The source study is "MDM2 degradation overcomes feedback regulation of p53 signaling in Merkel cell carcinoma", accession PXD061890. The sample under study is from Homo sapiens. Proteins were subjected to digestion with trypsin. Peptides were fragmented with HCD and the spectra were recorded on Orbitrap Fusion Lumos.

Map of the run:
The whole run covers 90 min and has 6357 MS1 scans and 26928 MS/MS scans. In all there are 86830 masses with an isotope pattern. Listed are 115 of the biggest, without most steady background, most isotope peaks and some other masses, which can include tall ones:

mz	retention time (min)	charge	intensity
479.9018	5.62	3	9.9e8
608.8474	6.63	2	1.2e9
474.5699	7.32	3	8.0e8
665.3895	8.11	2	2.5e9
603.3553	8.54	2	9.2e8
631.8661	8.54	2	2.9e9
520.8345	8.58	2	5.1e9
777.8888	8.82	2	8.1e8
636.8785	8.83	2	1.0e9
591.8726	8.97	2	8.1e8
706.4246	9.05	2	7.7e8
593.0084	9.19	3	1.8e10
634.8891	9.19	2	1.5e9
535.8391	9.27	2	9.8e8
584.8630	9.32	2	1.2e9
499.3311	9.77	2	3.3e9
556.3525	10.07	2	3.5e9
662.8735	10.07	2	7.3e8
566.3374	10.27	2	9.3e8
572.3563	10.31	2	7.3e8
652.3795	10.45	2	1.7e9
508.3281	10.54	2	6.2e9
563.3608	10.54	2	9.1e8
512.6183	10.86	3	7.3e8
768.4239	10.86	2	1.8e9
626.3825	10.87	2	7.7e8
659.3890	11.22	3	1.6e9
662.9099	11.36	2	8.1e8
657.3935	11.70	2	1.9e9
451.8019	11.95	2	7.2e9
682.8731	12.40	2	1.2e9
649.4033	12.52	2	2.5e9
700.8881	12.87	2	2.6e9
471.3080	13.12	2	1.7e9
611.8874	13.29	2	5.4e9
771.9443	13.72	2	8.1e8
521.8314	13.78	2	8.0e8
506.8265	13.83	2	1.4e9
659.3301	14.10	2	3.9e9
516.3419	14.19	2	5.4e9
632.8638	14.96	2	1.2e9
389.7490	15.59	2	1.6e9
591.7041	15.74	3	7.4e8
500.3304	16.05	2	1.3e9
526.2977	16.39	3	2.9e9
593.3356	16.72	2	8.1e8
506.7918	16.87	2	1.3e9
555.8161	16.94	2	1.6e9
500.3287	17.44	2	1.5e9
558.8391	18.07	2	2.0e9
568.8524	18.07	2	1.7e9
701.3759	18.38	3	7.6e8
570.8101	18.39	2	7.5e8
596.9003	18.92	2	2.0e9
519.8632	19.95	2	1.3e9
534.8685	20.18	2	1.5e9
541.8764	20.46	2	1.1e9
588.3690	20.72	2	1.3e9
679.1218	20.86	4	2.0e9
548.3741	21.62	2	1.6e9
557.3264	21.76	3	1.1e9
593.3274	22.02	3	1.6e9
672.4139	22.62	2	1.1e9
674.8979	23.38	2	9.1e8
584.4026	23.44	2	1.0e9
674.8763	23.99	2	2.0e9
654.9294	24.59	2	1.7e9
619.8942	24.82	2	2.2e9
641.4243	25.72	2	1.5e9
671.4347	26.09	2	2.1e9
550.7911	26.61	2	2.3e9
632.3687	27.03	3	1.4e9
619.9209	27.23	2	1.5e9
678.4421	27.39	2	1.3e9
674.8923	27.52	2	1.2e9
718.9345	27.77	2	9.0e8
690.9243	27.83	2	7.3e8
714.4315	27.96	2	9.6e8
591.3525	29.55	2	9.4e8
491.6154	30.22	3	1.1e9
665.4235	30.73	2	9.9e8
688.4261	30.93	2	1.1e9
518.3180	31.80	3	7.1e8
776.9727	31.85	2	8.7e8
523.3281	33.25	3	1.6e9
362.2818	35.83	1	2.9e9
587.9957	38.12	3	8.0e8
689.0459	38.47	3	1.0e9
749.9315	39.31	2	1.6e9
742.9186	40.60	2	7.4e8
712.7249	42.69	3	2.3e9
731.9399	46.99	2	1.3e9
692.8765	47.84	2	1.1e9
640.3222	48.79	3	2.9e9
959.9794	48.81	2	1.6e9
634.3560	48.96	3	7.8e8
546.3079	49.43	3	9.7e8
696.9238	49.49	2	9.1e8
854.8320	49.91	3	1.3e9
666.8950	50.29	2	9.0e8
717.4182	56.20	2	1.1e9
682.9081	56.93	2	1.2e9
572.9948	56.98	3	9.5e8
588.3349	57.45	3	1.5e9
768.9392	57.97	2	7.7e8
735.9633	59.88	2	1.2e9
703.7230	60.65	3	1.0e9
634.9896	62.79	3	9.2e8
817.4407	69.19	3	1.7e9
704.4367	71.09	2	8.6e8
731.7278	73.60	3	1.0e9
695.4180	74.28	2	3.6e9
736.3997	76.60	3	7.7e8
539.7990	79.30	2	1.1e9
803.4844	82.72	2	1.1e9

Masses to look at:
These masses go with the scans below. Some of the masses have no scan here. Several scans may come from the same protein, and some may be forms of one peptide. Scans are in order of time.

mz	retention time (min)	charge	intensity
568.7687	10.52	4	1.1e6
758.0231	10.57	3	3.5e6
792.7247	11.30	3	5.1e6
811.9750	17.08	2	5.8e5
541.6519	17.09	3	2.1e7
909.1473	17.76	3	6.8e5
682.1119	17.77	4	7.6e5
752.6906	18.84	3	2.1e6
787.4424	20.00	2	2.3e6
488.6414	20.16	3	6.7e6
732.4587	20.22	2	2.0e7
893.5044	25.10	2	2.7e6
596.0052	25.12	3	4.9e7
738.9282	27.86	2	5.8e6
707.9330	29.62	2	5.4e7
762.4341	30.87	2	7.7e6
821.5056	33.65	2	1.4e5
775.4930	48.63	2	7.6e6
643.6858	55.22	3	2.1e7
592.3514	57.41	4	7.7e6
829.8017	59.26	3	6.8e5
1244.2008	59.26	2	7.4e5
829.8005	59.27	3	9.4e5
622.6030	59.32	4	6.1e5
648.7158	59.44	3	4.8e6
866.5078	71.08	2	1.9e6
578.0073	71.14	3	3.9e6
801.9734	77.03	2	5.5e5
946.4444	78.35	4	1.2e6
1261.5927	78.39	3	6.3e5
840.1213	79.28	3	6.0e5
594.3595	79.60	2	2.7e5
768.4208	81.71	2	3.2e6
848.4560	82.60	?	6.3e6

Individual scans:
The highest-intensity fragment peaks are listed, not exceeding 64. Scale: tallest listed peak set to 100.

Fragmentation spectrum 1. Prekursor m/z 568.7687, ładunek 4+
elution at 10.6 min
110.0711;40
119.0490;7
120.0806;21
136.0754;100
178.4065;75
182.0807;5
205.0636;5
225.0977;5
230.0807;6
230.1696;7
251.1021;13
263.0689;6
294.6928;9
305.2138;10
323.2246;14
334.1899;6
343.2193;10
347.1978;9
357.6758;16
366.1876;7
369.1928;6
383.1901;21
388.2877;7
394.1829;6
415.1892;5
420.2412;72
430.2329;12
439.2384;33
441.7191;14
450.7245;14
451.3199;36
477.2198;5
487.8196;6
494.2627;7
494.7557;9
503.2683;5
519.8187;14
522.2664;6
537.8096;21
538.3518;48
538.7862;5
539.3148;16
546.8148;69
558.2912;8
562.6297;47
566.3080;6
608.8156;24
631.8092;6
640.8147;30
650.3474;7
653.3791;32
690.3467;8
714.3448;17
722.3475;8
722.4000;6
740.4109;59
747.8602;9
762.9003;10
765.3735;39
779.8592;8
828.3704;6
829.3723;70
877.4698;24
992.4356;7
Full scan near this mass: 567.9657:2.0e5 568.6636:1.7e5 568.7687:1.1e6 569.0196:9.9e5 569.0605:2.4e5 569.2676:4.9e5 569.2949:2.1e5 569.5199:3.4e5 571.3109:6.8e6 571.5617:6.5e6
Annotation: 451.32 [y1 +K[TMTpro]], 538.35 [y2 +S], 653.38 [y3 +D], 740.41 [y4 +S], 877.47 [y5 +H], 439.24 [y5(2+)], 503.27 [y6(2+) +Q], 538.79 [y7(2+) +A], 640.81 [y9(2+) +M[Oxidation]G], 722.35 [y10(2+) +Y], 779.86 [y11(2+) +D], 420.24 [b1 +[TMTpro]-D], 714.34 [b3 +FM[Oxidation]], 829.37 [b4 +D], 992.44 [b5 +Y], 722.40 [y4-H2O], 430.23 [y5-H2O(2+)], 494.26 [y6-H2O(2+)], 494.76 [y6-NH3(2+)], 558.29 [y8-H2O(2+)], 608.82 [y9-CH4SO(2+)], 631.81 [y9-H2O(2+)], 690.35 [y10-CH4SO(2+)], 747.86 [y11-CH4SO(2+)], 650.35 [b3-CH4SO], 765.37 [b4-CH4SO], 539.31 [a2], 205.06 [int(M[Oxidation]G)], 225.10 [int(HS)], 263.07 [int(M[Oxidation]D)], 394.18 [int(GAQH)], 110.07 [Imm-H], 120.08 [Imm-F], 136.08 [Imm-Y], 305.21 [cleaved tag]
Likeliest peptide: [TMTpro]-DFM[Oxidation]DYM[Oxidation]GAQHSDSK[TMTpro] (firm)
Protein: Ribosomal oxygenase 1 (RIOX1, Q9H6W3)

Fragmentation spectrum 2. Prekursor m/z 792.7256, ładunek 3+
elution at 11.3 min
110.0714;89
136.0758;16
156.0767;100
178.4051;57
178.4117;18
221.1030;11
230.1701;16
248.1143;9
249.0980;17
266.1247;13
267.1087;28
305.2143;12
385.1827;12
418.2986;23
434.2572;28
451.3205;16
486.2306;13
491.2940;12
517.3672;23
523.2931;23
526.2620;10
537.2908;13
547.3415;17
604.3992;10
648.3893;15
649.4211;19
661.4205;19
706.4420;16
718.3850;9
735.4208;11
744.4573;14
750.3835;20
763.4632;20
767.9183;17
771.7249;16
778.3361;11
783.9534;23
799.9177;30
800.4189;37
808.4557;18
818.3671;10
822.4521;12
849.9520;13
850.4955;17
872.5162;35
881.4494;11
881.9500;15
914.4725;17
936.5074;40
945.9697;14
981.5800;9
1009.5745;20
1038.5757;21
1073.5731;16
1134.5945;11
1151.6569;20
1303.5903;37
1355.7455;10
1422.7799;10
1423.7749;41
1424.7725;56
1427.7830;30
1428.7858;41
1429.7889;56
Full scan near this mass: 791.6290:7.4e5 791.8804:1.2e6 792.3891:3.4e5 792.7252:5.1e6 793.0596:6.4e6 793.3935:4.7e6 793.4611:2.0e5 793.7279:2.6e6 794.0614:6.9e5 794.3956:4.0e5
Annotation: 156.08 [y1 +H], 385.18 [y3 +TQ], 486.23 [y4 +T], 778.34 [y6 +YE], 1303.59 [y13], 418.30 [b1 +[TMTpro]-L], 517.37 [b2 +V], 604.40 [b3 +S], 661.42 [b4 +G], 808.46 [b5 +M[Oxidation]], 936.51 [b6 +Q], 1073.57 [b7 +H], 537.29 [b7(2+)], 750.38 [b13(2+)], 799.92 [b14(2+) +V], 881.45 [b15(2+) +Y], 945.97 [b16(2+) +E], 266.12 [y2-H2O], 267.11 [y2-NH3], 744.46 [b5-CH4SO], 872.52 [b6-CH4SO], 1009.57 [b7-CH4SO], 110.07 [Imm-H], 136.08 [Imm-Y], 305.21 [cleaved tag], 800.42 [b14(2+) iso1], 881.95 [b15(2+) iso1]
Likeliest peptide: [TMTpro]-LVSGM[Oxidation]QHPGSAGGVYETTQH (firm)
Protein: Protein ERGIC-53 (LMAN1, P49257)

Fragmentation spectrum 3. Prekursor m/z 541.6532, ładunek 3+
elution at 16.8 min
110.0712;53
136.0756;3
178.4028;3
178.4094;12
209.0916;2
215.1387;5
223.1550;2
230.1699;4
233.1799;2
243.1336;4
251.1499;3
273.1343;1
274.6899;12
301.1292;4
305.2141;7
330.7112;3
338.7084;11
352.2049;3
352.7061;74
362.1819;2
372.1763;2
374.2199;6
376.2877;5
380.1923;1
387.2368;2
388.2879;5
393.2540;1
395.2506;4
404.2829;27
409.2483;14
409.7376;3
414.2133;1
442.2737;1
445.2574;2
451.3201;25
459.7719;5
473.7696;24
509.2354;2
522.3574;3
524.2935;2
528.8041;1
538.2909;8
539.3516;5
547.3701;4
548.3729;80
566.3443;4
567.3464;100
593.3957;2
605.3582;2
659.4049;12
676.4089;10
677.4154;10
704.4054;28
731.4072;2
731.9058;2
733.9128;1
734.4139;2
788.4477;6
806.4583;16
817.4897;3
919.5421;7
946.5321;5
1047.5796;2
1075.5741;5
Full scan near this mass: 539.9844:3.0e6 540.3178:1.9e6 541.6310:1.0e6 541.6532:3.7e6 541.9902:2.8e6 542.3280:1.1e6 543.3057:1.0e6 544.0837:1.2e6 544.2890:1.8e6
Annotation: 451.32 [y1 +K[TMTpro]], 548.37 [y2 +P], 274.69 [y2(2+)], 677.42 [y3 +E], 806.46 [y4 +E], 919.54 [y5 +L], 528.80 [y6(2+) +H], 404.28 [b1 +[TMTpro]-V], 567.35 [b2 +Y], 704.41 [b3 +H], 352.71 [b3(2+)], 817.49 [b4 +L], 409.25 [b4(2+)], 946.53 [b5 +E], 473.77 [b5(2+)], 1075.57 [b6 +E], 538.29 [b6(2+)], 659.40 [y3-H2O], 788.45 [y4-H2O], 376.29 [a1], 539.35 [a2], 676.41 [a3], 1047.58 [a6], 215.14 [int(LE-CO)], 223.16 [int(HL-CO)], 243.13 [int(LE)], 251.15 [int(HL)], 273.13 [int(YH-CO)], 301.13 [int(YH)], 362.18 [int(HLE-H2O)], 372.18 [int(LEE)], 380.19 [int(HLE)], 414.21 [int(YHL)], 509.24 [int(HLEE)], 110.07 [Imm-H], 136.08 [Imm-Y], 305.21 [cleaved tag]
Likeliest peptide: [TMTpro]-VYHLEEPK[TMTpro] (firm)
Protein: Ribosomal oxygenase 1 (RIOX1, Q9H6W3)

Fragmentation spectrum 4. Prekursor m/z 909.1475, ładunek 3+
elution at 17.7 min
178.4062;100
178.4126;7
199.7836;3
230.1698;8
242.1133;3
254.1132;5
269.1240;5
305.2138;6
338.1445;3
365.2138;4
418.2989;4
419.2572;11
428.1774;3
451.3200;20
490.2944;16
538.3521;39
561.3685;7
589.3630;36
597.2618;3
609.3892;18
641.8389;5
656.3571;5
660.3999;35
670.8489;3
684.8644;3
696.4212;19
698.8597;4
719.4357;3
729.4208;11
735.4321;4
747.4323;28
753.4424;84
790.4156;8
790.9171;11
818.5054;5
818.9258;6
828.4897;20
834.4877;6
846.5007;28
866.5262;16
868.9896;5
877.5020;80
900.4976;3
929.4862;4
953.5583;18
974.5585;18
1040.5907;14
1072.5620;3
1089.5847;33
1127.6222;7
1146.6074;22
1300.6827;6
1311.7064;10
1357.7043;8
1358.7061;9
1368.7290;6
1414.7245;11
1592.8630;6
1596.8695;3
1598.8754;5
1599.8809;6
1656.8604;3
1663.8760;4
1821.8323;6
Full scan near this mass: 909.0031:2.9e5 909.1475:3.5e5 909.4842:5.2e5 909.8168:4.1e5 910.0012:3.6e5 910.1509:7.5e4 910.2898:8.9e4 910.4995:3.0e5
Annotation: 451.32 [y1 +K[TMTpro]], 538.35 [y2 +S], 609.39 [y3 +A], 696.42 [y4 +S], 753.44 [y5 +G], 866.53 [y6 +I], 953.56 [y7 +S], 1040.59 [y8 +S], 1127.62 [y9 +S], 1311.71 [y11 +PS], 656.36 [y11(2+)], 1368.73 [y12 +G], 684.86 [y12(2+)], 790.42 [y15(2+) +PGG], 818.93 [y16(2+) +G], 419.26 [b1 +[TMTpro]-N], 490.29 [b2 +A], 589.36 [b3 +V], 660.40 [b4 +A], 747.43 [b5 +S], 846.50 [b6 +V], 974.56 [b7 +Q], 1089.58 [b8 +N[Deamidated]], 1146.61 [b9 +G], 1300.68 [b11 +PG], 1357.70 [b12 +G], 1414.72 [b13 +G], 735.43 [y5-H2O], 729.42 [b5-H2O], 828.49 [b6-H2O], 1072.56 [b8-NH3], 561.37 [a3], 719.44 [a5], 818.51 [a6], 242.11 [int(GPS)], 269.12 [int(GPGG)], 305.21 [cleaved tag], 790.92 [y15(2+) iso1], 1358.71 [b12 iso1]
Likeliest peptide: [TMTpro]-NAVASVQN[Deamidated]GPGGGPSSSSIGSASK[TMTpro] (firm)
Protein: THO complex subunit 2 (THOC2, Q8NI27)

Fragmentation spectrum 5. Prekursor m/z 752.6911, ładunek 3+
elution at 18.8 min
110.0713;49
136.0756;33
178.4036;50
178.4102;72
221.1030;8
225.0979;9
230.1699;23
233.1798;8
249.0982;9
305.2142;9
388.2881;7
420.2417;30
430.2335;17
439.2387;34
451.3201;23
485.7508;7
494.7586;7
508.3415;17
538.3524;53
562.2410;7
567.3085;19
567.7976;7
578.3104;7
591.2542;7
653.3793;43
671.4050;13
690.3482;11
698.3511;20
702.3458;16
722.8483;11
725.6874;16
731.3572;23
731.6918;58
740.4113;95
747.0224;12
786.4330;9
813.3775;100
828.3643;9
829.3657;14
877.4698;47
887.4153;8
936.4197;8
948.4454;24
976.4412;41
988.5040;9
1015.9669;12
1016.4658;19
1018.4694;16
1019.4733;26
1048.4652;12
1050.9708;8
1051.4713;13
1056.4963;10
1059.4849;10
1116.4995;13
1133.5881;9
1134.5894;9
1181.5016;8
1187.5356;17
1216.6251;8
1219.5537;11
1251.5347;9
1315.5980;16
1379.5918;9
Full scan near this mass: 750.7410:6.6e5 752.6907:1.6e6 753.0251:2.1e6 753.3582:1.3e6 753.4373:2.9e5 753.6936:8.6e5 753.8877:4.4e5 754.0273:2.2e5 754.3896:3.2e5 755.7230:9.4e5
Compared with scan 1, the neutral mass is about 15.99 Da lighter. The peaks in common include that scan's b1, y1, y2, y3, y4, y5 and y5(2+). Moved by the same mass: scan 1's b3 to 698.35, b4 to 813.38, b5 to 976.44.
Annotation: 451.32 [y1 +K[TMTpro]], 538.35 [y2 +S], 653.38 [y3 +D], 740.41 [y4 +S], 877.47 [y5 +H], 439.24 [y5(2+)], 1133.59 [y8 +GAQ], 420.24 [b1 +[TMTpro]-D], 567.31 [b2 +F], 698.35 [b3 +M], 813.38 [b4 +D], 976.44 [b5 +Y], 1251.53 [b8 +M[Oxidation]GA], 1379.59 [b9 +Q], 430.23 [y5-H2O(2+)], 988.50 [y6-NH3], 494.76 [y6-NH3(2+)], 1216.63 [y9-CH4SO], 1059.48 [b6-CH4SO], 1116.50 [b7-CH4SO], 1187.54 [b8-CH4SO], 1315.60 [b9-CH4SO], 948.45 [a5], 731.36 [precursor-CH4SO(3+)], 225.10 [int(HS)], 110.07 [Imm-H], 136.08 [Imm-Y], 305.21 [cleaved tag], 731.69 [precursor-CH4SO(3+) iso1], 1134.59 [y8 iso1]
Likeliest peptide: [TMTpro]-DFMDYM[Oxidation]GAQHSDSK[TMTpro] (firm)
Protein: Ribosomal oxygenase 1 (RIOX1, Q9H6W3)

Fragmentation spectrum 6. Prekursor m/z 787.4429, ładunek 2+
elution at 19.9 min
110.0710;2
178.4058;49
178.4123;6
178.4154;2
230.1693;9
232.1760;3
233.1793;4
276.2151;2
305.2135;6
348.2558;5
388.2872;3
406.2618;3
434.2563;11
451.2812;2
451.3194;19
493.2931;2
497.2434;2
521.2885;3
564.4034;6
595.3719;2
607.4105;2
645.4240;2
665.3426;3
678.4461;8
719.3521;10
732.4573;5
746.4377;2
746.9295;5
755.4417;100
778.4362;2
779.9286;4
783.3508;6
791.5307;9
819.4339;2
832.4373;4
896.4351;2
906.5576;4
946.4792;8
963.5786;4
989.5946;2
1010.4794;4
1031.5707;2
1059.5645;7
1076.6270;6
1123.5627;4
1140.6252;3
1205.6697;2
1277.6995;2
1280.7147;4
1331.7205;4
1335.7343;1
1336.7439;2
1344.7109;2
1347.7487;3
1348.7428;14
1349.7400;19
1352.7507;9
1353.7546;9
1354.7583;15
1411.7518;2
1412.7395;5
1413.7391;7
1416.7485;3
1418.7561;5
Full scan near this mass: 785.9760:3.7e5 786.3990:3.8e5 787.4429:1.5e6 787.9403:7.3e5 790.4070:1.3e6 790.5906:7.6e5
Annotation: 451.32 [y1 +K[TMTpro]], 564.40 [y2 +L], 678.45 [y3 +N], 791.53 [y4 +L], 906.56 [y5 +D], 1140.63 [y7 +SM[Oxidation]], 434.26 [b1 +[TMTpro]-E], 521.29 [b2 +S], 783.35 [b4 +M[Oxidation]D], 896.44 [b5 +L], 1010.48 [b6 +N], 1123.56 [b7 +L], 989.59 [y6-CH4SO], 1076.63 [y7-CH4SO], 719.35 [b4-CH4SO], 832.44 [b5-CH4SO], 946.48 [b6-CH4SO], 1059.56 [b7-CH4SO], 406.26 [a1], 493.29 [a2], 755.44 [precursor-CH4SO(2+)], 778.44 [precursor-H2O(2+)], 305.21 [cleaved tag]
Likeliest peptide: [TMTpro]-ESM[Oxidation]DLNLK[TMTpro] (firm)
Protein: Fanconi anemia group J protein (BRIP1, Q9BX63)

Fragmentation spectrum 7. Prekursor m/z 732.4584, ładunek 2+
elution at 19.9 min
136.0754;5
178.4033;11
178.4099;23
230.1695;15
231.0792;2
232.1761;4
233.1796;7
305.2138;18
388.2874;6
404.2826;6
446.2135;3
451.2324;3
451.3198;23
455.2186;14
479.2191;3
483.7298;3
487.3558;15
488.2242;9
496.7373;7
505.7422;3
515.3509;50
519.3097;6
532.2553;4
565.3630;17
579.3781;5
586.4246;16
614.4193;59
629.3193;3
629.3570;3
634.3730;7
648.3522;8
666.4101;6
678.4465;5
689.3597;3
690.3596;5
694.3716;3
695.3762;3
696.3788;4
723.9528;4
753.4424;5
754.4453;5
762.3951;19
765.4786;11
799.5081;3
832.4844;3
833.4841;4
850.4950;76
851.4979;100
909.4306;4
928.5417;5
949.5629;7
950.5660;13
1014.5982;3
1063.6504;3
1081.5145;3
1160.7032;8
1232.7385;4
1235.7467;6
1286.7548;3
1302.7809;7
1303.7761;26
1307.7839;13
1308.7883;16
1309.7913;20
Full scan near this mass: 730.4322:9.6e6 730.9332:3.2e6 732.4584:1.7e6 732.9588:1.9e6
Annotation: 451.32 [y1 +K[TMTpro]], 579.38 [y2 +Q], 666.41 [y3 +S], 753.44 [y4 +S], 850.50 [y5 +P], 949.56 [y6 +V], 515.35 [b2 +[TMTpro]-PL], 614.42 [b3 +V], 832.48 [y5-H2O], 487.36 [a2], 586.42 [a3], 305.21 [cleaved tag]
Likeliest peptide: [TMTpro]-PLVPSSQK[TMTpro] (firm)
Protein: Ubiquitin-conjugating enzyme E2 R1 (CDC34, P49427)

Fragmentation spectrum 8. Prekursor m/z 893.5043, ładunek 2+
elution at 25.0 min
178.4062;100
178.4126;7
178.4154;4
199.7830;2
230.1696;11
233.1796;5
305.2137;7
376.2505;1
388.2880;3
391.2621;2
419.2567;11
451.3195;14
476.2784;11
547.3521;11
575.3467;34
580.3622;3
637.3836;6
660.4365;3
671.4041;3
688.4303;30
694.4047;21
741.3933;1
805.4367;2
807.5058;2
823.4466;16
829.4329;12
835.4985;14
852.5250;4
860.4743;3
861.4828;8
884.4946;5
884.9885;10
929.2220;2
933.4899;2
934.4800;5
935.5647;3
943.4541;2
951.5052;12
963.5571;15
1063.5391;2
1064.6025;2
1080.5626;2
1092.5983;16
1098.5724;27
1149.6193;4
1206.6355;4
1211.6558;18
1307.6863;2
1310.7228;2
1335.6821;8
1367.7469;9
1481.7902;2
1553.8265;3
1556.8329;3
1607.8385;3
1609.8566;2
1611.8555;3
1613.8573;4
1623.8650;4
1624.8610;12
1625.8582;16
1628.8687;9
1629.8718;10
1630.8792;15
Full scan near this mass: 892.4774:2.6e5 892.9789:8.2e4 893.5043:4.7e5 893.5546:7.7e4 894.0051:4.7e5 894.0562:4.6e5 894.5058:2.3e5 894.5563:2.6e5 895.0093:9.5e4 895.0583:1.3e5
Annotation: 451.32 [y1 +K[TMTpro]], 580.36 [y2 +E], 637.38 [y3 +G], 694.40 [y4 +G], 823.45 [y5 +E], 951.51 [y6 +Q], 1098.57 [y7 +F], 1211.66 [y8 +I], 1310.72 [y9 +V], 1367.75 [y10 +G], 419.26 [b1 +[TMTpro]-N], 476.28 [b2 +G], 575.35 [b3 +V], 688.43 [b4 +I], 835.50 [b5 +F], 963.56 [b6 +Q], 1092.60 [b7 +E], 1149.62 [b8 +G], 1206.64 [b9 +G], 1335.68 [b10 +E], 805.44 [y5-H2O], 933.49 [y6-H2O], 934.48 [y6-NH3], 1080.56 [y7-H2O], 671.40 [b4-NH3], 391.26 [a1], 547.35 [a3], 660.44 [a4], 807.51 [a5], 935.56 [a6], 1064.60 [a7], 1307.69 [a10], 884.49 [precursor-H2O(2+)], 884.99 [precursor-NH3(2+)], 305.21 [cleaved tag]
Likeliest peptide: [TMTpro]-NGVIFQEGGEK[TMTpro] (firm)
Protein: THO complex subunit 2 (THOC2, Q8NI27)

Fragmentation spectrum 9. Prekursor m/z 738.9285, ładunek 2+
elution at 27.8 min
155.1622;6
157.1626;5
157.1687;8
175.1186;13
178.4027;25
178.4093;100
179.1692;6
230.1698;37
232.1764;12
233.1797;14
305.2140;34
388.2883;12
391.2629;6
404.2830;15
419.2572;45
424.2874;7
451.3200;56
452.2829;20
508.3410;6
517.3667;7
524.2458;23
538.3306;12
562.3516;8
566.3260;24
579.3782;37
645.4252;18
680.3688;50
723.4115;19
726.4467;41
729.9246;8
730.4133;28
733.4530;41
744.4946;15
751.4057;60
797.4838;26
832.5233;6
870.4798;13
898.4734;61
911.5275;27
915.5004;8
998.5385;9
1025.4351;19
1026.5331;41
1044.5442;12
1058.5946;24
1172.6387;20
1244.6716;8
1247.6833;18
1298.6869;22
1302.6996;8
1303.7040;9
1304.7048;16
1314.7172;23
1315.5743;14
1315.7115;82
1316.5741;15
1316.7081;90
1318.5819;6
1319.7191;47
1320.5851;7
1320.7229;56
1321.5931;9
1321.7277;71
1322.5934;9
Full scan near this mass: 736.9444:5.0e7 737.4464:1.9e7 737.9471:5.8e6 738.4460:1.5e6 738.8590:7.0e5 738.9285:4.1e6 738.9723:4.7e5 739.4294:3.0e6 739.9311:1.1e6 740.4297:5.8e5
Annotation: 451.32 [y1 +K[TMTpro]], 579.38 [y2 +Q], 726.45 [y3 +F], 797.48 [y4 +A], 911.53 [y5 +N], 1058.59 [y6 +F], 419.26 [b1 +[TMTpro]-N], 566.33 [b2 +F], 680.37 [b3 +N], 751.41 [b4 +A], 898.47 [b5 +F], 1026.53 [b6 +Q], 562.35 [y2-NH3], 391.26 [a1], 538.33 [a2], 723.41 [a4], 870.48 [a5], 998.54 [a6], 729.92 [precursor-H2O(2+)], 730.41 [precursor-NH3(2+)], 305.21 [cleaved tag]
Likeliest peptide: [TMTpro]-NFNAFQK[TMTpro] (firm)
Protein: Ubiquitin carboxyl-terminal hydrolase 36 (USP36, Q9P275)

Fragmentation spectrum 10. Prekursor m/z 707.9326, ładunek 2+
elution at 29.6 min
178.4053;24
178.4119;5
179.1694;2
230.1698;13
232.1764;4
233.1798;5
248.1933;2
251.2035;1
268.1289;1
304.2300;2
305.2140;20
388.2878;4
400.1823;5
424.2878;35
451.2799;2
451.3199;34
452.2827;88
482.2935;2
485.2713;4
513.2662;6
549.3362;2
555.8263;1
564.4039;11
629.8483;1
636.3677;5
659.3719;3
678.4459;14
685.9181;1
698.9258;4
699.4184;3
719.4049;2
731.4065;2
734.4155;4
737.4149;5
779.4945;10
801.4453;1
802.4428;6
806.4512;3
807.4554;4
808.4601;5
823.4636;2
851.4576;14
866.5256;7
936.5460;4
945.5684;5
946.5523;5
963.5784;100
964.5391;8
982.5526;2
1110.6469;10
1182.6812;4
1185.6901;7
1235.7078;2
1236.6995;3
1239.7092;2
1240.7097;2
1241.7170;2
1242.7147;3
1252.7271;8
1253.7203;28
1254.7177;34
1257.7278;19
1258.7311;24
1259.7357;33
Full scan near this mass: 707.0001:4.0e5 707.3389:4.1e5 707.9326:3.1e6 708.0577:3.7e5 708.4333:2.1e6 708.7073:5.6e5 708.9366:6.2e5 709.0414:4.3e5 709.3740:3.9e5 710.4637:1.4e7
Annotation: 451.32 [y1 +K[TMTpro]], 564.40 [y2 +I], 678.45 [y3 +N], 779.49 [y4 +T], 866.53 [y5 +S], 963.58 [y6 +P], 482.29 [y6(2+)], 452.28 [b1 +[TMTpro]-F], 549.34 [b2 +P], 636.37 [b3 +S], 737.41 [b4 +T], 851.46 [b5 +N], 964.54 [b6 +I], 945.57 [y6-H2O], 946.55 [y6-NH3], 719.40 [b4-H2O], 424.29 [a1], 823.46 [a5], 936.55 [a6], 698.93 [precursor-H2O(2+)], 699.42 [precursor-NH3(2+)], 400.18 [int(PSTN)], 513.27 [int(PSTNI)], 305.21 [cleaved tag]
Likeliest peptide: [TMTpro]-FPSTNIK[TMTpro] (firm)
Protein: Forkhead box protein K2 (FOXK2, Q01167)

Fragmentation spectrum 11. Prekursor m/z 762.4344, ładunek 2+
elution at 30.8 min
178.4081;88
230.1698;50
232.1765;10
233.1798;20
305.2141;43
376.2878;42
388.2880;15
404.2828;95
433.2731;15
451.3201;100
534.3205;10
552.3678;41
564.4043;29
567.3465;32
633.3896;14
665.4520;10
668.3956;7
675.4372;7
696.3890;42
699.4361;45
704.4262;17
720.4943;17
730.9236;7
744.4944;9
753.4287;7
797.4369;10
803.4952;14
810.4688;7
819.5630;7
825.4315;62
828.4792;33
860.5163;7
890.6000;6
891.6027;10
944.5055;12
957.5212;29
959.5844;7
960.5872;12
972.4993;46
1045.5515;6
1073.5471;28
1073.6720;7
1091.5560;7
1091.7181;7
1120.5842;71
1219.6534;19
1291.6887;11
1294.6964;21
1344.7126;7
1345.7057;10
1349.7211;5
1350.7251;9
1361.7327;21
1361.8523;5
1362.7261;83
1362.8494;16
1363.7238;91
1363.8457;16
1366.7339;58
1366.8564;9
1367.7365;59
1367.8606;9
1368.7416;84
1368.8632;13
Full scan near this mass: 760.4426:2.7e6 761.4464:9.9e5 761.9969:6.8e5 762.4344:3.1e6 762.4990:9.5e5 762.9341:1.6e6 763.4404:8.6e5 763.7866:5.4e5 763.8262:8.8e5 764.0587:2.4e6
Annotation: 451.32 [y1 +K[TMTpro]], 552.37 [y2 +T], 699.44 [y3 +F], 828.48 [y4 +E], 957.52 [y5 +E], 1120.58 [y6 +Y], 404.28 [b1 +[TMTpro]-V], 567.35 [b2 +Y], 696.39 [b3 +E], 825.43 [b4 +E], 972.50 [b5 +F], 1073.55 [b6 +T], 810.47 [y4-H2O], 376.29 [a1], 668.40 [a3], 797.44 [a4], 944.51 [a5], 1045.55 [a6], 753.43 [precursor-H2O(2+)], 305.21 [cleaved tag]
Likeliest peptide: [TMTpro]-VYEEFTK[TMTpro] (firm)
Protein: Integrator complex subunit 4 (INTS4, Q96HW7)

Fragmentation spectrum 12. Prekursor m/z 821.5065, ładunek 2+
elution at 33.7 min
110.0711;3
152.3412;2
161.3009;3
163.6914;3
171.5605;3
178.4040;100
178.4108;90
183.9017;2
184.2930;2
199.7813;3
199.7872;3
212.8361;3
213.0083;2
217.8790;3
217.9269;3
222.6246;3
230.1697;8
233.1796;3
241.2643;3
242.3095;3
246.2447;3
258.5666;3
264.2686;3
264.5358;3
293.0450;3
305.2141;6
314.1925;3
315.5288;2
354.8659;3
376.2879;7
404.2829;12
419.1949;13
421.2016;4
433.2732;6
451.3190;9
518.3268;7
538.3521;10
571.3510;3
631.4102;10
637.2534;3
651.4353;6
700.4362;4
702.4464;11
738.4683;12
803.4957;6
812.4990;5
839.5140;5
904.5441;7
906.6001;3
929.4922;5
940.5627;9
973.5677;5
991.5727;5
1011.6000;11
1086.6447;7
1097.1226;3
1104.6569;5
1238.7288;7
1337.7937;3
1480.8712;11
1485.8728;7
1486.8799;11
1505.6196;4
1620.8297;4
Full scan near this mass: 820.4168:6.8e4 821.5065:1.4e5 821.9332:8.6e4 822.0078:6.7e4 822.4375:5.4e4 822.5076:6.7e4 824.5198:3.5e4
Annotation: 451.32 [y1 +K[TMTpro]], 538.35 [y2 +S], 651.44 [y3 +I], 738.47 [y4 +S], 839.51 [y5 +T], 940.56 [y6 +T], 1011.60 [y7 +A], 1238.73 [y9 +NL], 404.28 [b1 +[TMTpro]-V], 518.33 [b2 +N], 631.41 [b3 +L], 702.45 [b4 +A], 803.50 [b5 +T], 904.54 [b6 +T], 991.57 [b7 +S], 1104.66 [b8 +I], 973.57 [b7-H2O], 1086.64 [b8-H2O], 376.29 [a1], 812.50 [precursor-H2O(2+)], 305.21 [cleaved tag]
Likeliest peptide: [TMTpro]-VNLATTSISK[TMTpro] (firm)
Protein: Non-structural maintenance of chromosomes element 1 homolog (NSMCE1, Q8WV22)

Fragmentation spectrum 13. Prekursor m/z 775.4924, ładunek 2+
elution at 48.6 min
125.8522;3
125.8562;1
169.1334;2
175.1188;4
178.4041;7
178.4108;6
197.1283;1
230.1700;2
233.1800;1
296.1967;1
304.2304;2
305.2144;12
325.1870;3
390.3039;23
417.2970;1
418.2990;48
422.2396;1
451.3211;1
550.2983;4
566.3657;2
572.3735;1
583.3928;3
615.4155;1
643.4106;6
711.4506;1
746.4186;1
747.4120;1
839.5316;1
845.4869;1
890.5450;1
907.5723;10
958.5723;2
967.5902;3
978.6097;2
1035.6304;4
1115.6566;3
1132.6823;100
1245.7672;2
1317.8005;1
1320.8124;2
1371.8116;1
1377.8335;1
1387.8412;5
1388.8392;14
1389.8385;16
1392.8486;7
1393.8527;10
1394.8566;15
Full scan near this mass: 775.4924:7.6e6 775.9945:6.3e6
Annotation: 175.12 [y1 +R], 583.39 [y5], 711.45 [y6 +Q], 907.57 [y8 +PV], 978.61 [y9 +A], 1035.63 [y10 +G], 1132.68 [y11 +P], 418.30 [b1 +[TMTpro]-I], 572.37 [b3 +PG], 643.41 [b4 +A], 839.53 [b6 +PV], 967.59 [b7 +Q], 566.37 [y5-NH3], 890.55 [y8-NH3], 1115.66 [y11-NH3], 390.30 [a1], 615.42 [a4], 169.13 [int(PV-CO)], 197.13 [int(PV)], 296.20 [int(PVV)], 325.19 [int(PVQ)], 422.24 [int(PVQP)], 550.30 [int(PGAPVQ)], 305.21 [cleaved tag]
Likeliest peptide: [TMTpro]-IPGAPVQPVVLR (firm)
Protein: Lysophosphatidylcholine acyltransferase 1 (LPCAT1, Q8NF37)

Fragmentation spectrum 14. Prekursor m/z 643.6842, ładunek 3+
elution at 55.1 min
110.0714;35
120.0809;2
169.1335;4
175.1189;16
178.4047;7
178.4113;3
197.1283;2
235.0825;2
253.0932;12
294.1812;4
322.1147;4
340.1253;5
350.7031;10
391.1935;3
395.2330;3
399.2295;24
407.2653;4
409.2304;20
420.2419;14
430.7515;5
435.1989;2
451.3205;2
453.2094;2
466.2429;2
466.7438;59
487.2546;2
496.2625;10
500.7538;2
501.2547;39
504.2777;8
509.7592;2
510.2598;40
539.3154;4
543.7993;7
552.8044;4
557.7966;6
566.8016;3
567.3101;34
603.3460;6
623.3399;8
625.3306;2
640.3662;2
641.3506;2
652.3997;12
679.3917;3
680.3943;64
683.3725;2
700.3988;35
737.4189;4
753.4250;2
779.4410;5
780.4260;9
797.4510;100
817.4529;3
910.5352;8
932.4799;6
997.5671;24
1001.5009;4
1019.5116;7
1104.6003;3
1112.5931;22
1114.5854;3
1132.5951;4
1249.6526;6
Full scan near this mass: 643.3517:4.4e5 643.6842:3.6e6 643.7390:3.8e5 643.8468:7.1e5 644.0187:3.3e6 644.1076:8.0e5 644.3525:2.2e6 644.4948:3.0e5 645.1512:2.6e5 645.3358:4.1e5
Annotation: 175.12 [y1 +R], 391.19 [y3 +TD], 504.28 [y4 +L], 603.35 [y5 +V], 700.40 [y6 +P], 350.70 [y6(2+)], 797.45 [y7 +P], 399.23 [y7(2+)], 910.54 [y8 +L], 997.57 [y9 +S], 1112.59 [y10 +D], 1249.65 [y11 +H], 625.33 [y11(2+)], 420.24 [b1 +[TMTpro]-D], 567.31 [b2 +F], 680.39 [b3 +I], 817.45 [b4 +H], 409.23 [b4(2+)], 932.48 [b5 +D], 466.74 [b5(2+)], 1019.51 [b6 +S], 510.26 [b6(2+)], 1132.60 [b7 +L], 566.80 [b7(2+)], 487.25 [y4-NH3], 683.37 [y6-NH3], 779.44 [y7-H2O], 780.43 [y7-NH3], 1001.50 [b6-H2O], 501.25 [b6-H2O(2+)], 1114.59 [b7-H2O], 557.80 [b7-H2O(2+)], 539.32 [a2], 652.40 [a3], 1104.60 [a7], 169.13 [int(PV-CO)], 197.13 [int(PV)], 253.09 [int(HD)], 294.18 [int(PPV)], 322.11 [int(HDS-H2O)], 340.13 [int(HDS)], 407.27 [int(LPPV)], 453.21 [int(IHDS)], 623.34 [int(PPVLTD)], 110.07 [Imm-H], 120.08 [Imm-F]
Likeliest peptide: [TMTpro]-DFIHDSLPPVLTDR (firm)
Protein: Ribosomal oxygenase 1 (RIOX1, Q9H6W3)

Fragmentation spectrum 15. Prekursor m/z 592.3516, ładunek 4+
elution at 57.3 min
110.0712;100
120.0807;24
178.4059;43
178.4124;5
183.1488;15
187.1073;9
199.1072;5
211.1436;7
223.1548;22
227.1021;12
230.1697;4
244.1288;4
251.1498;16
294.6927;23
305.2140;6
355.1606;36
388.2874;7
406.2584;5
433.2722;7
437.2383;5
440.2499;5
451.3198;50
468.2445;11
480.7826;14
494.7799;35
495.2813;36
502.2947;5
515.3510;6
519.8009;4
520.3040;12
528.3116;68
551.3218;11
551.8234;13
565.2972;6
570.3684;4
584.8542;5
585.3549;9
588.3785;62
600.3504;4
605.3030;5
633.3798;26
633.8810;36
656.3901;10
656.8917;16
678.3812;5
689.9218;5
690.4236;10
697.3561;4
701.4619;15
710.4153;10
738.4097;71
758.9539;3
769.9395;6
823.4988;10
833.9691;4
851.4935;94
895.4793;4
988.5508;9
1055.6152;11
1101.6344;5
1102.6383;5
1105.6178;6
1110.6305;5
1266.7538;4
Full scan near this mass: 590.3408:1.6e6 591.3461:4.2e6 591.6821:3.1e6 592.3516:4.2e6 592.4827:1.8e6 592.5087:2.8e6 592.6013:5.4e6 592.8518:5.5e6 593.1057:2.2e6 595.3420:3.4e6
Annotation: 451.32 [y1 +K[TMTpro]], 588.38 [y2 +H], 294.69 [y2(2+)], 701.46 [y3 +I], 1055.62 [y6 +PEQ], 528.31 [y6(2+)], 584.85 [y7(2+) +L], 633.38 [y8(2+) +P], 689.92 [y9(2+) +L], 433.27 [b1 +[TMTpro]-Q], 520.30 [b2 +S], 738.41 [b4 +AF], 851.49 [b5 +L], 988.55 [b6 +H], 494.78 [b6(2+)], 1101.63 [b7 +L], 551.32 [b7(2+)], 656.39 [b9(2+) +PL], 570.37 [y2-H2O], 519.80 [y6-NH3(2+)], 502.29 [b2-H2O], 710.42 [a4], 823.50 [a5], 183.15 [int(LP-CO)], 199.11 [int(PE-CO)], 211.14 [int(LP)], 223.15 [int(LH-CO)], 227.10 [int(PE)], 251.15 [int(LH)], 355.16 [int(PEQ)], 437.24 [int(PLPE)], 468.24 [int(LPEQ)], 565.30 [int(PLPEQ)], 605.30 [int(PEQIH)], 678.38 [int(PLPEQI)], 110.07 [Imm-H], 120.08 [Imm-F], 305.21 [cleaved tag], 495.28 [b6(2+) iso1], 551.82 [b7(2+) iso1], 633.88 [y8(2+) iso1], 656.89 [b9(2+) iso1], 1102.64 [b7 iso1]
Likeliest peptide: [TMTpro]-QSAFLHLPLPEQIHK[TMTpro] (firm)
Protein: Integrator complex subunit 4 (INTS4, Q96HW7)

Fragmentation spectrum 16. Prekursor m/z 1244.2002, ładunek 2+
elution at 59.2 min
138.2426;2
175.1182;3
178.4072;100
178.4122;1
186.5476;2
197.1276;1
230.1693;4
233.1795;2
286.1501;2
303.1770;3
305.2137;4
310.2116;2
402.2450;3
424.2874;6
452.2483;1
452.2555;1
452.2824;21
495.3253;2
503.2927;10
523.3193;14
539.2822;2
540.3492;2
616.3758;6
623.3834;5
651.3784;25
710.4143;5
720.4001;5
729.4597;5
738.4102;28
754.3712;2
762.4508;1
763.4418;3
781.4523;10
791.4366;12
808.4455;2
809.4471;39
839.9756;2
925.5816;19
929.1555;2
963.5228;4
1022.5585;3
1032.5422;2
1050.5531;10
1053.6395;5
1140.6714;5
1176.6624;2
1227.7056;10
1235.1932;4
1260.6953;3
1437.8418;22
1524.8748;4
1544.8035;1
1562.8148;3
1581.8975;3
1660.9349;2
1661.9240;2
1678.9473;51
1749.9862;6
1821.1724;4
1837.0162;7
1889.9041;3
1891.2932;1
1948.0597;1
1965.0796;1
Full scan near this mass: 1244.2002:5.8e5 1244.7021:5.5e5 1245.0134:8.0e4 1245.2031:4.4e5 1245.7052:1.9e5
Annotation: 175.12 [y1 +R], 303.18 [y2 +Q], 402.25 [y3 +V], 503.29 [y4 +T], 616.38 [y5 +I], 729.46 [y6 +L], 925.58 [y8 +PV], 1053.64 [y9 +Q], 1140.67 [y10 +S], 1227.71 [y11 +S], 1437.84 [y13 +PL], 1524.87 [y14 +S], 1581.90 [y15 +G], 1678.95 [y16 +P], 839.98 [y16(2+)], 1749.99 [y17 +A], 1837.02 [y18 +S], 1965.08 [y19 +Q], 452.28 [b1 +[TMTpro]-F], 523.32 [b2 +A], 651.38 [b3 +Q], 738.41 [b4 +S], 809.45 [b5 +A], 963.52 [b7 +PG], 1050.55 [b8 +S], 1260.70 [b10 +PL], 1562.81 [b13 +SSQ], 286.15 [y2-NH3], 710.41 [y13-H2O(2+)], 1660.93 [y16-H2O], 1661.92 [y16-NH3], 1948.06 [y19-NH3], 720.40 [b4-H2O], 1032.54 [b8-H2O], 1544.80 [b13-H2O], 424.29 [a1], 495.33 [a2], 623.38 [a3], 781.45 [a5], 1022.56 [a8], 1235.19 [precursor-H2O(2+)], 197.13 [int(PV)], 310.21 [int(PVL)], 452.25 [int(PGSPL)], 539.28 [int(PGSPLS)], 305.21 [cleaved tag]
Likeliest peptide: [TMTpro]-FAQSAPGSPLSSQPVLITVQR (firm)
Protein: Forkhead box protein K2 (FOXK2, Q01167)

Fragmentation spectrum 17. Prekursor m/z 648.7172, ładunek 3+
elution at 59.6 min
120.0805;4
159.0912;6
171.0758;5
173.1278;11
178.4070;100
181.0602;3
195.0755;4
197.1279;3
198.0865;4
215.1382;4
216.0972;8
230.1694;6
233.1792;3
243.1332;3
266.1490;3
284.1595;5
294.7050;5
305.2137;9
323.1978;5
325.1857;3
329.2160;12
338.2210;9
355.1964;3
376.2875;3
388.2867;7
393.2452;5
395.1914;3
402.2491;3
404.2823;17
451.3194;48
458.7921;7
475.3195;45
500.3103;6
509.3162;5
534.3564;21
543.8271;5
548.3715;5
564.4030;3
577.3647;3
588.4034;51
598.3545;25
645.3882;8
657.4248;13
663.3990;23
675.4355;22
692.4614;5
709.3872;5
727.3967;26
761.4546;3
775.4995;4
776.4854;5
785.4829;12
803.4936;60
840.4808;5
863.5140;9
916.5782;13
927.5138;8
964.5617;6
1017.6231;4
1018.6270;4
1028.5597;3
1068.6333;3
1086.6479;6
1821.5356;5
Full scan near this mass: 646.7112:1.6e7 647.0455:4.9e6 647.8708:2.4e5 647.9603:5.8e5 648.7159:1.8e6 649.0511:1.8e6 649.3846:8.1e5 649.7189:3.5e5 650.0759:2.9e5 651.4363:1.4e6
Annotation: 451.32 [y1 +K[TMTpro]], 598.35 [y2 +M[Oxidation]], 727.40 [y3 +E], 840.48 [y4 +L], 927.51 [y5 +S], 1028.56 [y6 +T], 404.28 [b1 +[TMTpro]-V], 475.32 [b2 +A], 588.40 [b3 +L], 675.44 [b4 +S], 803.49 [b5 +Q], 916.58 [b6 +L], 1017.62 [b7 +T], 534.36 [y2-CH4SO], 663.40 [y3-CH4SO], 709.39 [y3-H2O], 355.20 [y3-H2O(2+)], 776.49 [y4-CH4SO], 863.51 [y5-CH4SO], 964.56 [y6-CH4SO], 657.42 [b4-H2O], 785.48 [b5-H2O], 1086.65 [b8-H2O], 376.29 [a1], 775.50 [a5], 197.13 [int(LT-H2O)], 198.09 [int(SQ-H2O)], 215.14 [int(LT)], 216.10 [int(SQ)], 243.13 [int(LE)], 305.21 [cleaved tag], 1018.63 [b7 iso1]
Likeliest peptide: [TMTpro]-VALSQLTSLEM[Oxidation]K[TMTpro] (firm)
Protein: Protein O-mannose kinase (POMK, Q9H5K3)

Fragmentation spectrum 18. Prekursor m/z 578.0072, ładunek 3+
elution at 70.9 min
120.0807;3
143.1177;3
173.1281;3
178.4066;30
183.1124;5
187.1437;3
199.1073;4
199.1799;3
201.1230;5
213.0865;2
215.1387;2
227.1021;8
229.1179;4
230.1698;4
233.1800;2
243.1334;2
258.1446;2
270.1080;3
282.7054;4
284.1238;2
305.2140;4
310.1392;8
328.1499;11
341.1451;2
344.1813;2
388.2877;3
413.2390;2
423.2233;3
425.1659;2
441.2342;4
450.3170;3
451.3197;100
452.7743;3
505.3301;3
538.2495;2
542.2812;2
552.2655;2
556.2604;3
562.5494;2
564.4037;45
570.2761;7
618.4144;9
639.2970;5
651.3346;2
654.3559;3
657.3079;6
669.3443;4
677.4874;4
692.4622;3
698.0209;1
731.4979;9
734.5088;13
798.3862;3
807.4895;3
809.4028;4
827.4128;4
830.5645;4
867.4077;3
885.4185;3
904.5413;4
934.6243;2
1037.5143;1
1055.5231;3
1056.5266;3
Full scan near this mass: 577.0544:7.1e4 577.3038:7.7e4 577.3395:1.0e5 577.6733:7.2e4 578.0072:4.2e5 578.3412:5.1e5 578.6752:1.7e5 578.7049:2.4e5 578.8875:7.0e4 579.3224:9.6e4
Annotation: 451.32 [y1 +K[TMTpro]], 564.40 [y2 +I], 282.71 [y2(2+)], 677.49 [y3 +L], 734.51 [y4 +G], 934.62 [y6 +SL], 229.12 [b2 +LD], 556.26 [b5 +PET], 669.34 [b6 +L], 798.39 [b7 +E], 885.42 [b8 +S], 1055.52 [b10 +LG], 830.56 [y5-NH3], 538.25 [b5-H2O], 651.33 [b6-H2O], 867.41 [b8-H2O], 1037.51 [b10-H2O], 201.12 [a2], 187.14 [int(TL-CO)], 199.11 [int(PE-CO)], 213.09 [int(DP)], 215.14 [int(TL)], 227.10 [int(PE)], 243.13 [int(LE)], 258.14 [int(SLG)], 310.14 [int(PET-H2O)], 328.15 [int(PET)], 344.18 [int(ETL)], 441.23 [int(PETL)], 570.28 [int(PETLE)], 657.31 [int(PETLES)], 305.21 [cleaved tag], 1056.53 [b10 iso1]
Likeliest peptide: LDPETLESLGLIK[TMTpro] (firm)
Protein: THO complex subunit 2 (THOC2, Q8NI27)

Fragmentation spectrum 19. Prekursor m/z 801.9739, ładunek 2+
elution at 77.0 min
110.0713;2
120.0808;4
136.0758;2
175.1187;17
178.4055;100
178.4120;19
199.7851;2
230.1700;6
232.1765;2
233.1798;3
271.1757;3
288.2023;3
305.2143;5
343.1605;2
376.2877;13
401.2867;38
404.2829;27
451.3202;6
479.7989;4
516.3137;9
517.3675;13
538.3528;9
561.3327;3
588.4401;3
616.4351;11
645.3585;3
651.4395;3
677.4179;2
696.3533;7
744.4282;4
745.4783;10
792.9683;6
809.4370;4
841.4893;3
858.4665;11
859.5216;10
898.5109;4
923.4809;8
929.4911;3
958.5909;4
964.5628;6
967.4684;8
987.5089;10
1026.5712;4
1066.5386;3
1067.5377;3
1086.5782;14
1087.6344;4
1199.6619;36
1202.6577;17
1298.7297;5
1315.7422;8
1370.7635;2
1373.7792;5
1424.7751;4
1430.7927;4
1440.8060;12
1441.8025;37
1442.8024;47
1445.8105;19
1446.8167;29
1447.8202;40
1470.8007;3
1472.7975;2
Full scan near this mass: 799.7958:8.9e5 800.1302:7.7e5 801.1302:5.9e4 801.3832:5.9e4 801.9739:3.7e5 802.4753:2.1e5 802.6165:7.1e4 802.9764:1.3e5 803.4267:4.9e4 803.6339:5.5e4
Annotation: 175.12 [y1 +R], 288.20 [y2 +I], 401.29 [y3 +I], 1086.58 [y9], 1199.66 [y10 +L], 404.28 [b1 +[TMTpro]-V], 517.37 [b2 +L], 1202.66 [b8], 1315.74 [b9 +I], 271.18 [y2-NH3], 376.29 [a1], 792.97 [precursor-H2O(2+)], 305.21 [cleaved tag]
Likeliest peptide: [TMTpro]-VLEENLEAIIR (good)
Protein: Protein TALPID3 (KIAA0586, Q9BVV6)

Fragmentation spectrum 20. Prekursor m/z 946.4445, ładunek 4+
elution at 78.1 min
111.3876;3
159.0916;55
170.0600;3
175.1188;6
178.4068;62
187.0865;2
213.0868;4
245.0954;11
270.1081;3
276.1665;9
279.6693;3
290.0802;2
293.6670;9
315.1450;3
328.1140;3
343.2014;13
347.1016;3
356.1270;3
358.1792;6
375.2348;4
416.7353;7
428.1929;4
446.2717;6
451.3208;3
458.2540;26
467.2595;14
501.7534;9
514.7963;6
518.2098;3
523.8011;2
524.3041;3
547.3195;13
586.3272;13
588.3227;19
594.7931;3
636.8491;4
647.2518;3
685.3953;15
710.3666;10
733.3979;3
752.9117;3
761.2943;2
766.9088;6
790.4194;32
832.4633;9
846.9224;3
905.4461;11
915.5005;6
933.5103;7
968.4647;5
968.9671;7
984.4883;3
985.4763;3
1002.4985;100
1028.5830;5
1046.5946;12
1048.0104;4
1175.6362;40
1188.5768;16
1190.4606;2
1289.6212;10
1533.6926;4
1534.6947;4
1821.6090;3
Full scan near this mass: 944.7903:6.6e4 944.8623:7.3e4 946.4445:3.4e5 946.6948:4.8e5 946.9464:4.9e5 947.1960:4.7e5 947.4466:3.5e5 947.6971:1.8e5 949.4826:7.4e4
Annotation: 175.12 [y1 +R], 276.17 [y2 +T], 375.23 [y3 +V], 446.27 [y4 +A], 547.32 [y5 +T], 733.40 [y6 +W], 790.42 [y7 +G], 905.45 [y8 +D], 1002.50 [y9 +P], 501.75 [y9(2+)], 1188.58 [y10 +W], 594.79 [y10(2+)], 1289.62 [y11 +T], 1533.69 [y13 +DE], 586.33 [b3 +[TMTpro]-SGH], 293.67 [b3(2+)], 685.40 [b4 +V], 343.20 [b4(2+)], 832.46 [b5 +F], 416.74 [b5(2+)], 933.51 [b6 +T], 467.26 [b6(2+)], 1046.59 [b7 +I], 523.80 [b7(2+)], 1175.64 [b8 +E], 588.32 [b8(2+)], 636.85 [b9(2+) +P], 710.37 [b10(2+) +M[Oxidation]], 766.91 [b11(2+) +I], 846.92 [b12(2+) +C[Carbamidomethyl]], 968.46 [b15(2+) +EGG], 984.49 [y9-H2O], 985.48 [y9-NH3], 915.50 [b6-H2O], 458.25 [b6-H2O(2+)], 1028.58 [b7-H2O], 514.80 [b7-H2O(2+)], 213.09 [int(PD)], 245.10 [int(PM[Oxidation])], 270.11 [int(PDG)], 290.08 [int(C[Carbamidomethyl]E)], 315.15 [int(WQ)], 347.10 [int(C[Carbamidomethyl]EG)], 358.18 [int(PM[Oxidation]I)], 518.21 [int(PM[Oxidation]IC[Carbamidomethyl])], 647.25 [int(PM[Oxidation]IC[Carbamidomethyl]E)], 159.09 [Imm-W], 524.30 [b7(2+) iso1], 968.97 [b15(2+) iso1], 1534.69 [y13 iso1]
Likeliest peptide: [TMTpro]-SGHVFTIEPM[Oxidation]IC[Carbamidomethyl]EGGWQDETWPDGWTAVTR (firm)
Protein: Methionine aminopeptidase 1 (METAP1, P53582)

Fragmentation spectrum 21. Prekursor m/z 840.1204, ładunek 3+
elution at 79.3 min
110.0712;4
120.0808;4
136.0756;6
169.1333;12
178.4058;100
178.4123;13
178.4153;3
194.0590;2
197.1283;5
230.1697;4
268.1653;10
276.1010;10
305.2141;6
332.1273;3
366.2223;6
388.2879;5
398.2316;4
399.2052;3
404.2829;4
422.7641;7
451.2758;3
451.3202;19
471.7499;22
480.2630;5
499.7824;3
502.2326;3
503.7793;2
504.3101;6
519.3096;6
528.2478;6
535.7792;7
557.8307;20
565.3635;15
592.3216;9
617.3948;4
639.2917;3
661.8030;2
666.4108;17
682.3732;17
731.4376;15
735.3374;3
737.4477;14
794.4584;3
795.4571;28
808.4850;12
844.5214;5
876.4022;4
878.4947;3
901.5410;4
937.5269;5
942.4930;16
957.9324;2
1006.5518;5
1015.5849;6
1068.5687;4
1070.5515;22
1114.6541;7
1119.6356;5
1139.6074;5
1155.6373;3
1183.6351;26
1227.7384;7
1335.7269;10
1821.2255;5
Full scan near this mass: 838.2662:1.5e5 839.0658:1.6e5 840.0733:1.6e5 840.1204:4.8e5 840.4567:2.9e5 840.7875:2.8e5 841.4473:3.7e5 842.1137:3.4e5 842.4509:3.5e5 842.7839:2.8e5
Annotation: 451.32 [y1 +K[TMTpro]], 565.36 [y2 +N], 666.41 [y3 +T], 737.45 [y4 +A], 808.49 [y5 +A], 937.53 [y6 +E], 1068.57 [y7 +M], 1139.61 [y8 +A], 1335.73 [y10 +PV], 404.28 [b1 +[TMTpro]-V], 519.31 [b2 +D], 682.37 [b3 +Y], 795.46 [b4 +L], 942.49 [b5 +M[Oxidation]], 1070.55 [b6 +Q], 1183.64 [b7 +L], 878.49 [b5-CH4SO], 1006.55 [b6-CH4SO], 1119.64 [b7-CH4SO], 1155.64 [a7], 268.17 [int(PVA)], 332.13 [int(AME)], 399.21 [int(PVAM)], 528.25 [int(PVAME)], 136.08 [Imm-Y], 305.21 [cleaved tag]
Likeliest peptide: [TMTpro]-VDYLM[Oxidation]QLPVAMEAATNK[TMTpro] (firm)
Protein: Ubiquitin carboxyl-terminal hydrolase 13 (USP13, Q92995)

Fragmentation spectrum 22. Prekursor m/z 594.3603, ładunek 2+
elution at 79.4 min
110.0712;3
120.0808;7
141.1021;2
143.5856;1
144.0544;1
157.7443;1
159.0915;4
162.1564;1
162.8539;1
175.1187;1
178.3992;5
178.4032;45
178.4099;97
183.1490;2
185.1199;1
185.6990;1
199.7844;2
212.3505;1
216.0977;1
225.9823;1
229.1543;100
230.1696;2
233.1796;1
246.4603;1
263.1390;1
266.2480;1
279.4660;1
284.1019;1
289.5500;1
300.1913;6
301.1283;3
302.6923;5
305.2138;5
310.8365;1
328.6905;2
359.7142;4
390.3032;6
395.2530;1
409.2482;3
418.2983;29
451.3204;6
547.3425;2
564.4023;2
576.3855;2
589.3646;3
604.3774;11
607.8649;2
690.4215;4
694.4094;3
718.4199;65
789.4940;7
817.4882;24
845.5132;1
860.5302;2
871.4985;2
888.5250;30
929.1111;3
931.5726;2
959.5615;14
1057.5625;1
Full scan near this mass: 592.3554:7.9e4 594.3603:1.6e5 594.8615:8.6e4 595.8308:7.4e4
Annotation: 229.15 [y2 +PL], 300.19 [y3 +A], 418.30 [b1 +[TMTpro]-L], 604.38 [b2 +W], 718.42 [b3 +N], 817.49 [b4 +V], 888.53 [b5 +A], 959.56 [b6 +A], 871.50 [b5-NH3], 390.30 [a1], 576.39 [a2], 690.42 [a3], 789.49 [a4], 860.53 [a5], 931.57 [a6], 301.13 [int(WN)], 159.09 [Imm-W], 305.21 [cleaved tag]
Likeliest peptide: [TMTpro]-LWNVAAPL (firm)
Protein: Integrator complex subunit 4 (INTS4, Q96HW7)

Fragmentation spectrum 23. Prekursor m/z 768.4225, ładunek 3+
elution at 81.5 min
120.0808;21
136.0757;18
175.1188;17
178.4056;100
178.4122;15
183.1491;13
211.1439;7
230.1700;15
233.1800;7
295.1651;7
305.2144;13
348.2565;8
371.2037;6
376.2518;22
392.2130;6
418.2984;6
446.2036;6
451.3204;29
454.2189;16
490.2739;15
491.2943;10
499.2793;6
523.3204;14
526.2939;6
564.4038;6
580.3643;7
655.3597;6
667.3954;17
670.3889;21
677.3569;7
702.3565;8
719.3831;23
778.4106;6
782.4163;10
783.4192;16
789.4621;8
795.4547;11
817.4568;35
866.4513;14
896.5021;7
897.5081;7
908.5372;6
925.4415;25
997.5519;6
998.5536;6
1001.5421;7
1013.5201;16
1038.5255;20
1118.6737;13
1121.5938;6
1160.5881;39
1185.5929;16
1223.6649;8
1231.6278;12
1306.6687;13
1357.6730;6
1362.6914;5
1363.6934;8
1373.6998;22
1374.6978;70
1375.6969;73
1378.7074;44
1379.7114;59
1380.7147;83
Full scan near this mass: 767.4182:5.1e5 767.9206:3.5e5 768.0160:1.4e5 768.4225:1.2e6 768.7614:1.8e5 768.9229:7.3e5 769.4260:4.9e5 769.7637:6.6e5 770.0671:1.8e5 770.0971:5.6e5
Annotation: 451.32 [y1 +K[TMTpro]], 580.36 [y2 +E], 667.40 [y3 +S], 795.45 [y4 +Q], 908.54 [y5 +I], 1118.67 [y7 +PL], 491.29 [b1 +[TMTpro]-W], 677.36 [b3 +GE], 778.41 [b4 +T], 925.44 [b5 +M[Oxidation]], 1038.53 [b6 +I], 1185.59 [b7 +F], 1121.59 [b7-CH4SO], 120.08 [Imm-F], 305.21 [cleaved tag]
Likeliest peptide: [TMTpro]-WGETM[Oxidation]IFPLIQSEK[TMTpro] (firm)
Protein: Tandem C2 domains nuclear protein (TC2N, Q8N9U0)
Probable co-eluting peptide: [TMTpro]-AFFFPSFNVR, 2+, precursor 768.42. Ions: 175.12 [y1], 523.32 [b2], 670.39 [b3], 719.38 [y6], 817.46 [b4], 866.45 [y7], 1001.54 [b6], 1013.52 [y8], 1160.59 [y9]

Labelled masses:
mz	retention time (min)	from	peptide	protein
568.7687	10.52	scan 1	[TMTpro]-DFM[Oxidation]DYM[Oxidation]GAQHSDSK[TMTpro]	RIOX1
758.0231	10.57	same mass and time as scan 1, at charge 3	[TMTpro]-DFM[Oxidation]DYM[Oxidation]GAQHSDSK[TMTpro]	RIOX1
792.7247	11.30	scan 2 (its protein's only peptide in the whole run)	[TMTpro]-LVSGM[Oxidation]QHPGSAGGVYETTQH	LMAN1 (rests on one peptide)
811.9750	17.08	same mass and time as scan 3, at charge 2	[TMTpro]-VYHLEEPK[TMTpro]	RIOX1
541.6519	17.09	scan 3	[TMTpro]-VYHLEEPK[TMTpro]	RIOX1
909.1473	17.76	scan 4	[TMTpro]-NAVASVQN[Deamidated]GPGGGPSSSSIGSASK[TMTpro]	THOC2
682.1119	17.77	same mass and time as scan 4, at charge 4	[TMTpro]-NAVASVQN[Deamidated]GPGGGPSSSSIGSASK[TMTpro]	THOC2
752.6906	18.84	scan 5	[TMTpro]-DFMDYM[Oxidation]GAQHSDSK[TMTpro]	RIOX1
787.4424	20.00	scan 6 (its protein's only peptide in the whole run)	[TMTpro]-ESM[Oxidation]DLNLK[TMTpro]	BRIP1 (rests on one peptide)
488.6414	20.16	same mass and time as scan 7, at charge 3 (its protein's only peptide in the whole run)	[TMTpro]-PLVPSSQK[TMTpro]	CDC34 (rests on one peptide)
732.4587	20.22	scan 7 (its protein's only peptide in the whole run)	[TMTpro]-PLVPSSQK[TMTpro]	CDC34 (rests on one peptide)
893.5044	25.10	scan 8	[TMTpro]-NGVIFQEGGEK[TMTpro]	THOC2
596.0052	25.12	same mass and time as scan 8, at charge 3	[TMTpro]-NGVIFQEGGEK[TMTpro]	THOC2
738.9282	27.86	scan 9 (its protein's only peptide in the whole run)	[TMTpro]-NFNAFQK[TMTpro]	USP36 (rests on one peptide)
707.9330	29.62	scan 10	[TMTpro]-FPSTNIK[TMTpro]	FOXK2
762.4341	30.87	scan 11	[TMTpro]-VYEEFTK[TMTpro]	INTS4
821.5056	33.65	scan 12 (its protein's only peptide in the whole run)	[TMTpro]-VNLATTSISK[TMTpro]	NSMCE1 (rests on one peptide)
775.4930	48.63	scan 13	[TMTpro]-IPGAPVQPVVLR	LPCAT1
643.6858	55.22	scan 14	[TMTpro]-DFIHDSLPPVLTDR	RIOX1
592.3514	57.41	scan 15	[TMTpro]-QSAFLHLPLPEQIHK[TMTpro]	INTS4
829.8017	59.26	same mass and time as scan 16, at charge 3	[TMTpro]-FAQSAPGSPLSSQPVLITVQR	FOXK2
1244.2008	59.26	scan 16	[TMTpro]-FAQSAPGSPLSSQPVLITVQR	FOXK2
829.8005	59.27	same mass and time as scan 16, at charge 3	[TMTpro]-FAQSAPGSPLSSQPVLITVQR	FOXK2
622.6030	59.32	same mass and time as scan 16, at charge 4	[TMTpro]-FAQSAPGSPLSSQPVLITVQR	FOXK2
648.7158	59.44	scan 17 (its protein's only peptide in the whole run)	[TMTpro]-VALSQLTSLEM[Oxidation]K[TMTpro]	POMK (rests on one peptide)
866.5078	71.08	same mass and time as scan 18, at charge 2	LDPETLESLGLIK[TMTpro]	THOC2
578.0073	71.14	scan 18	LDPETLESLGLIK[TMTpro]	THOC2
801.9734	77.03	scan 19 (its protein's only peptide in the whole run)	[TMTpro]-VLEENLEAIIR	KIAA0586 (rests on one peptide)
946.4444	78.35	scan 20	[TMTpro]-SGHVFTIEPM[Oxidation]IC[Carbamidomethyl]EGGWQDETWPDGWTAVTR	METAP1
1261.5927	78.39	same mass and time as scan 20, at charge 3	[TMTpro]-SGHVFTIEPM[Oxidation]IC[Carbamidomethyl]EGGWQDETWPDGWTAVTR	METAP1
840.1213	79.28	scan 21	[TMTpro]-VDYLM[Oxidation]QLPVAMEAATNK[TMTpro]	USP13
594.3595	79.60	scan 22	[TMTpro]-LWNVAAPL	INTS4
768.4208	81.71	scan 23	[TMTpro]-WGETM[Oxidation]IFPLIQSEK[TMTpro]	TC2N
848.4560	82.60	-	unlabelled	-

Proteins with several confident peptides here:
- Scans 1, 3, 5 and 14: 3 peptides of Ribosomal oxygenase 1 (RIOX1, Q9H6W3). These scans cover residues 457-470, 504-517 and 576-583 of its 641 residues.
- Scans 4, 8 and 18: 3 peptides of THO complex subunit 2 (THOC2, Q8NI27). These scans cover residues 127-139, 751-761 and 1195-1218 of its 1593 residues.
- Scans 10 and 16: 2 peptides of Forkhead box protein K2 (FOXK2, Q01167). These scans cover residues 145-151 and 421-441 of its 660 residues.
- Scans 11, 15 and 22: 3 peptides of Integrator complex subunit 4 (INTS4, Q96HW7). These scans cover residues 9-15, 678-685 and 805-819 of its 963 residues.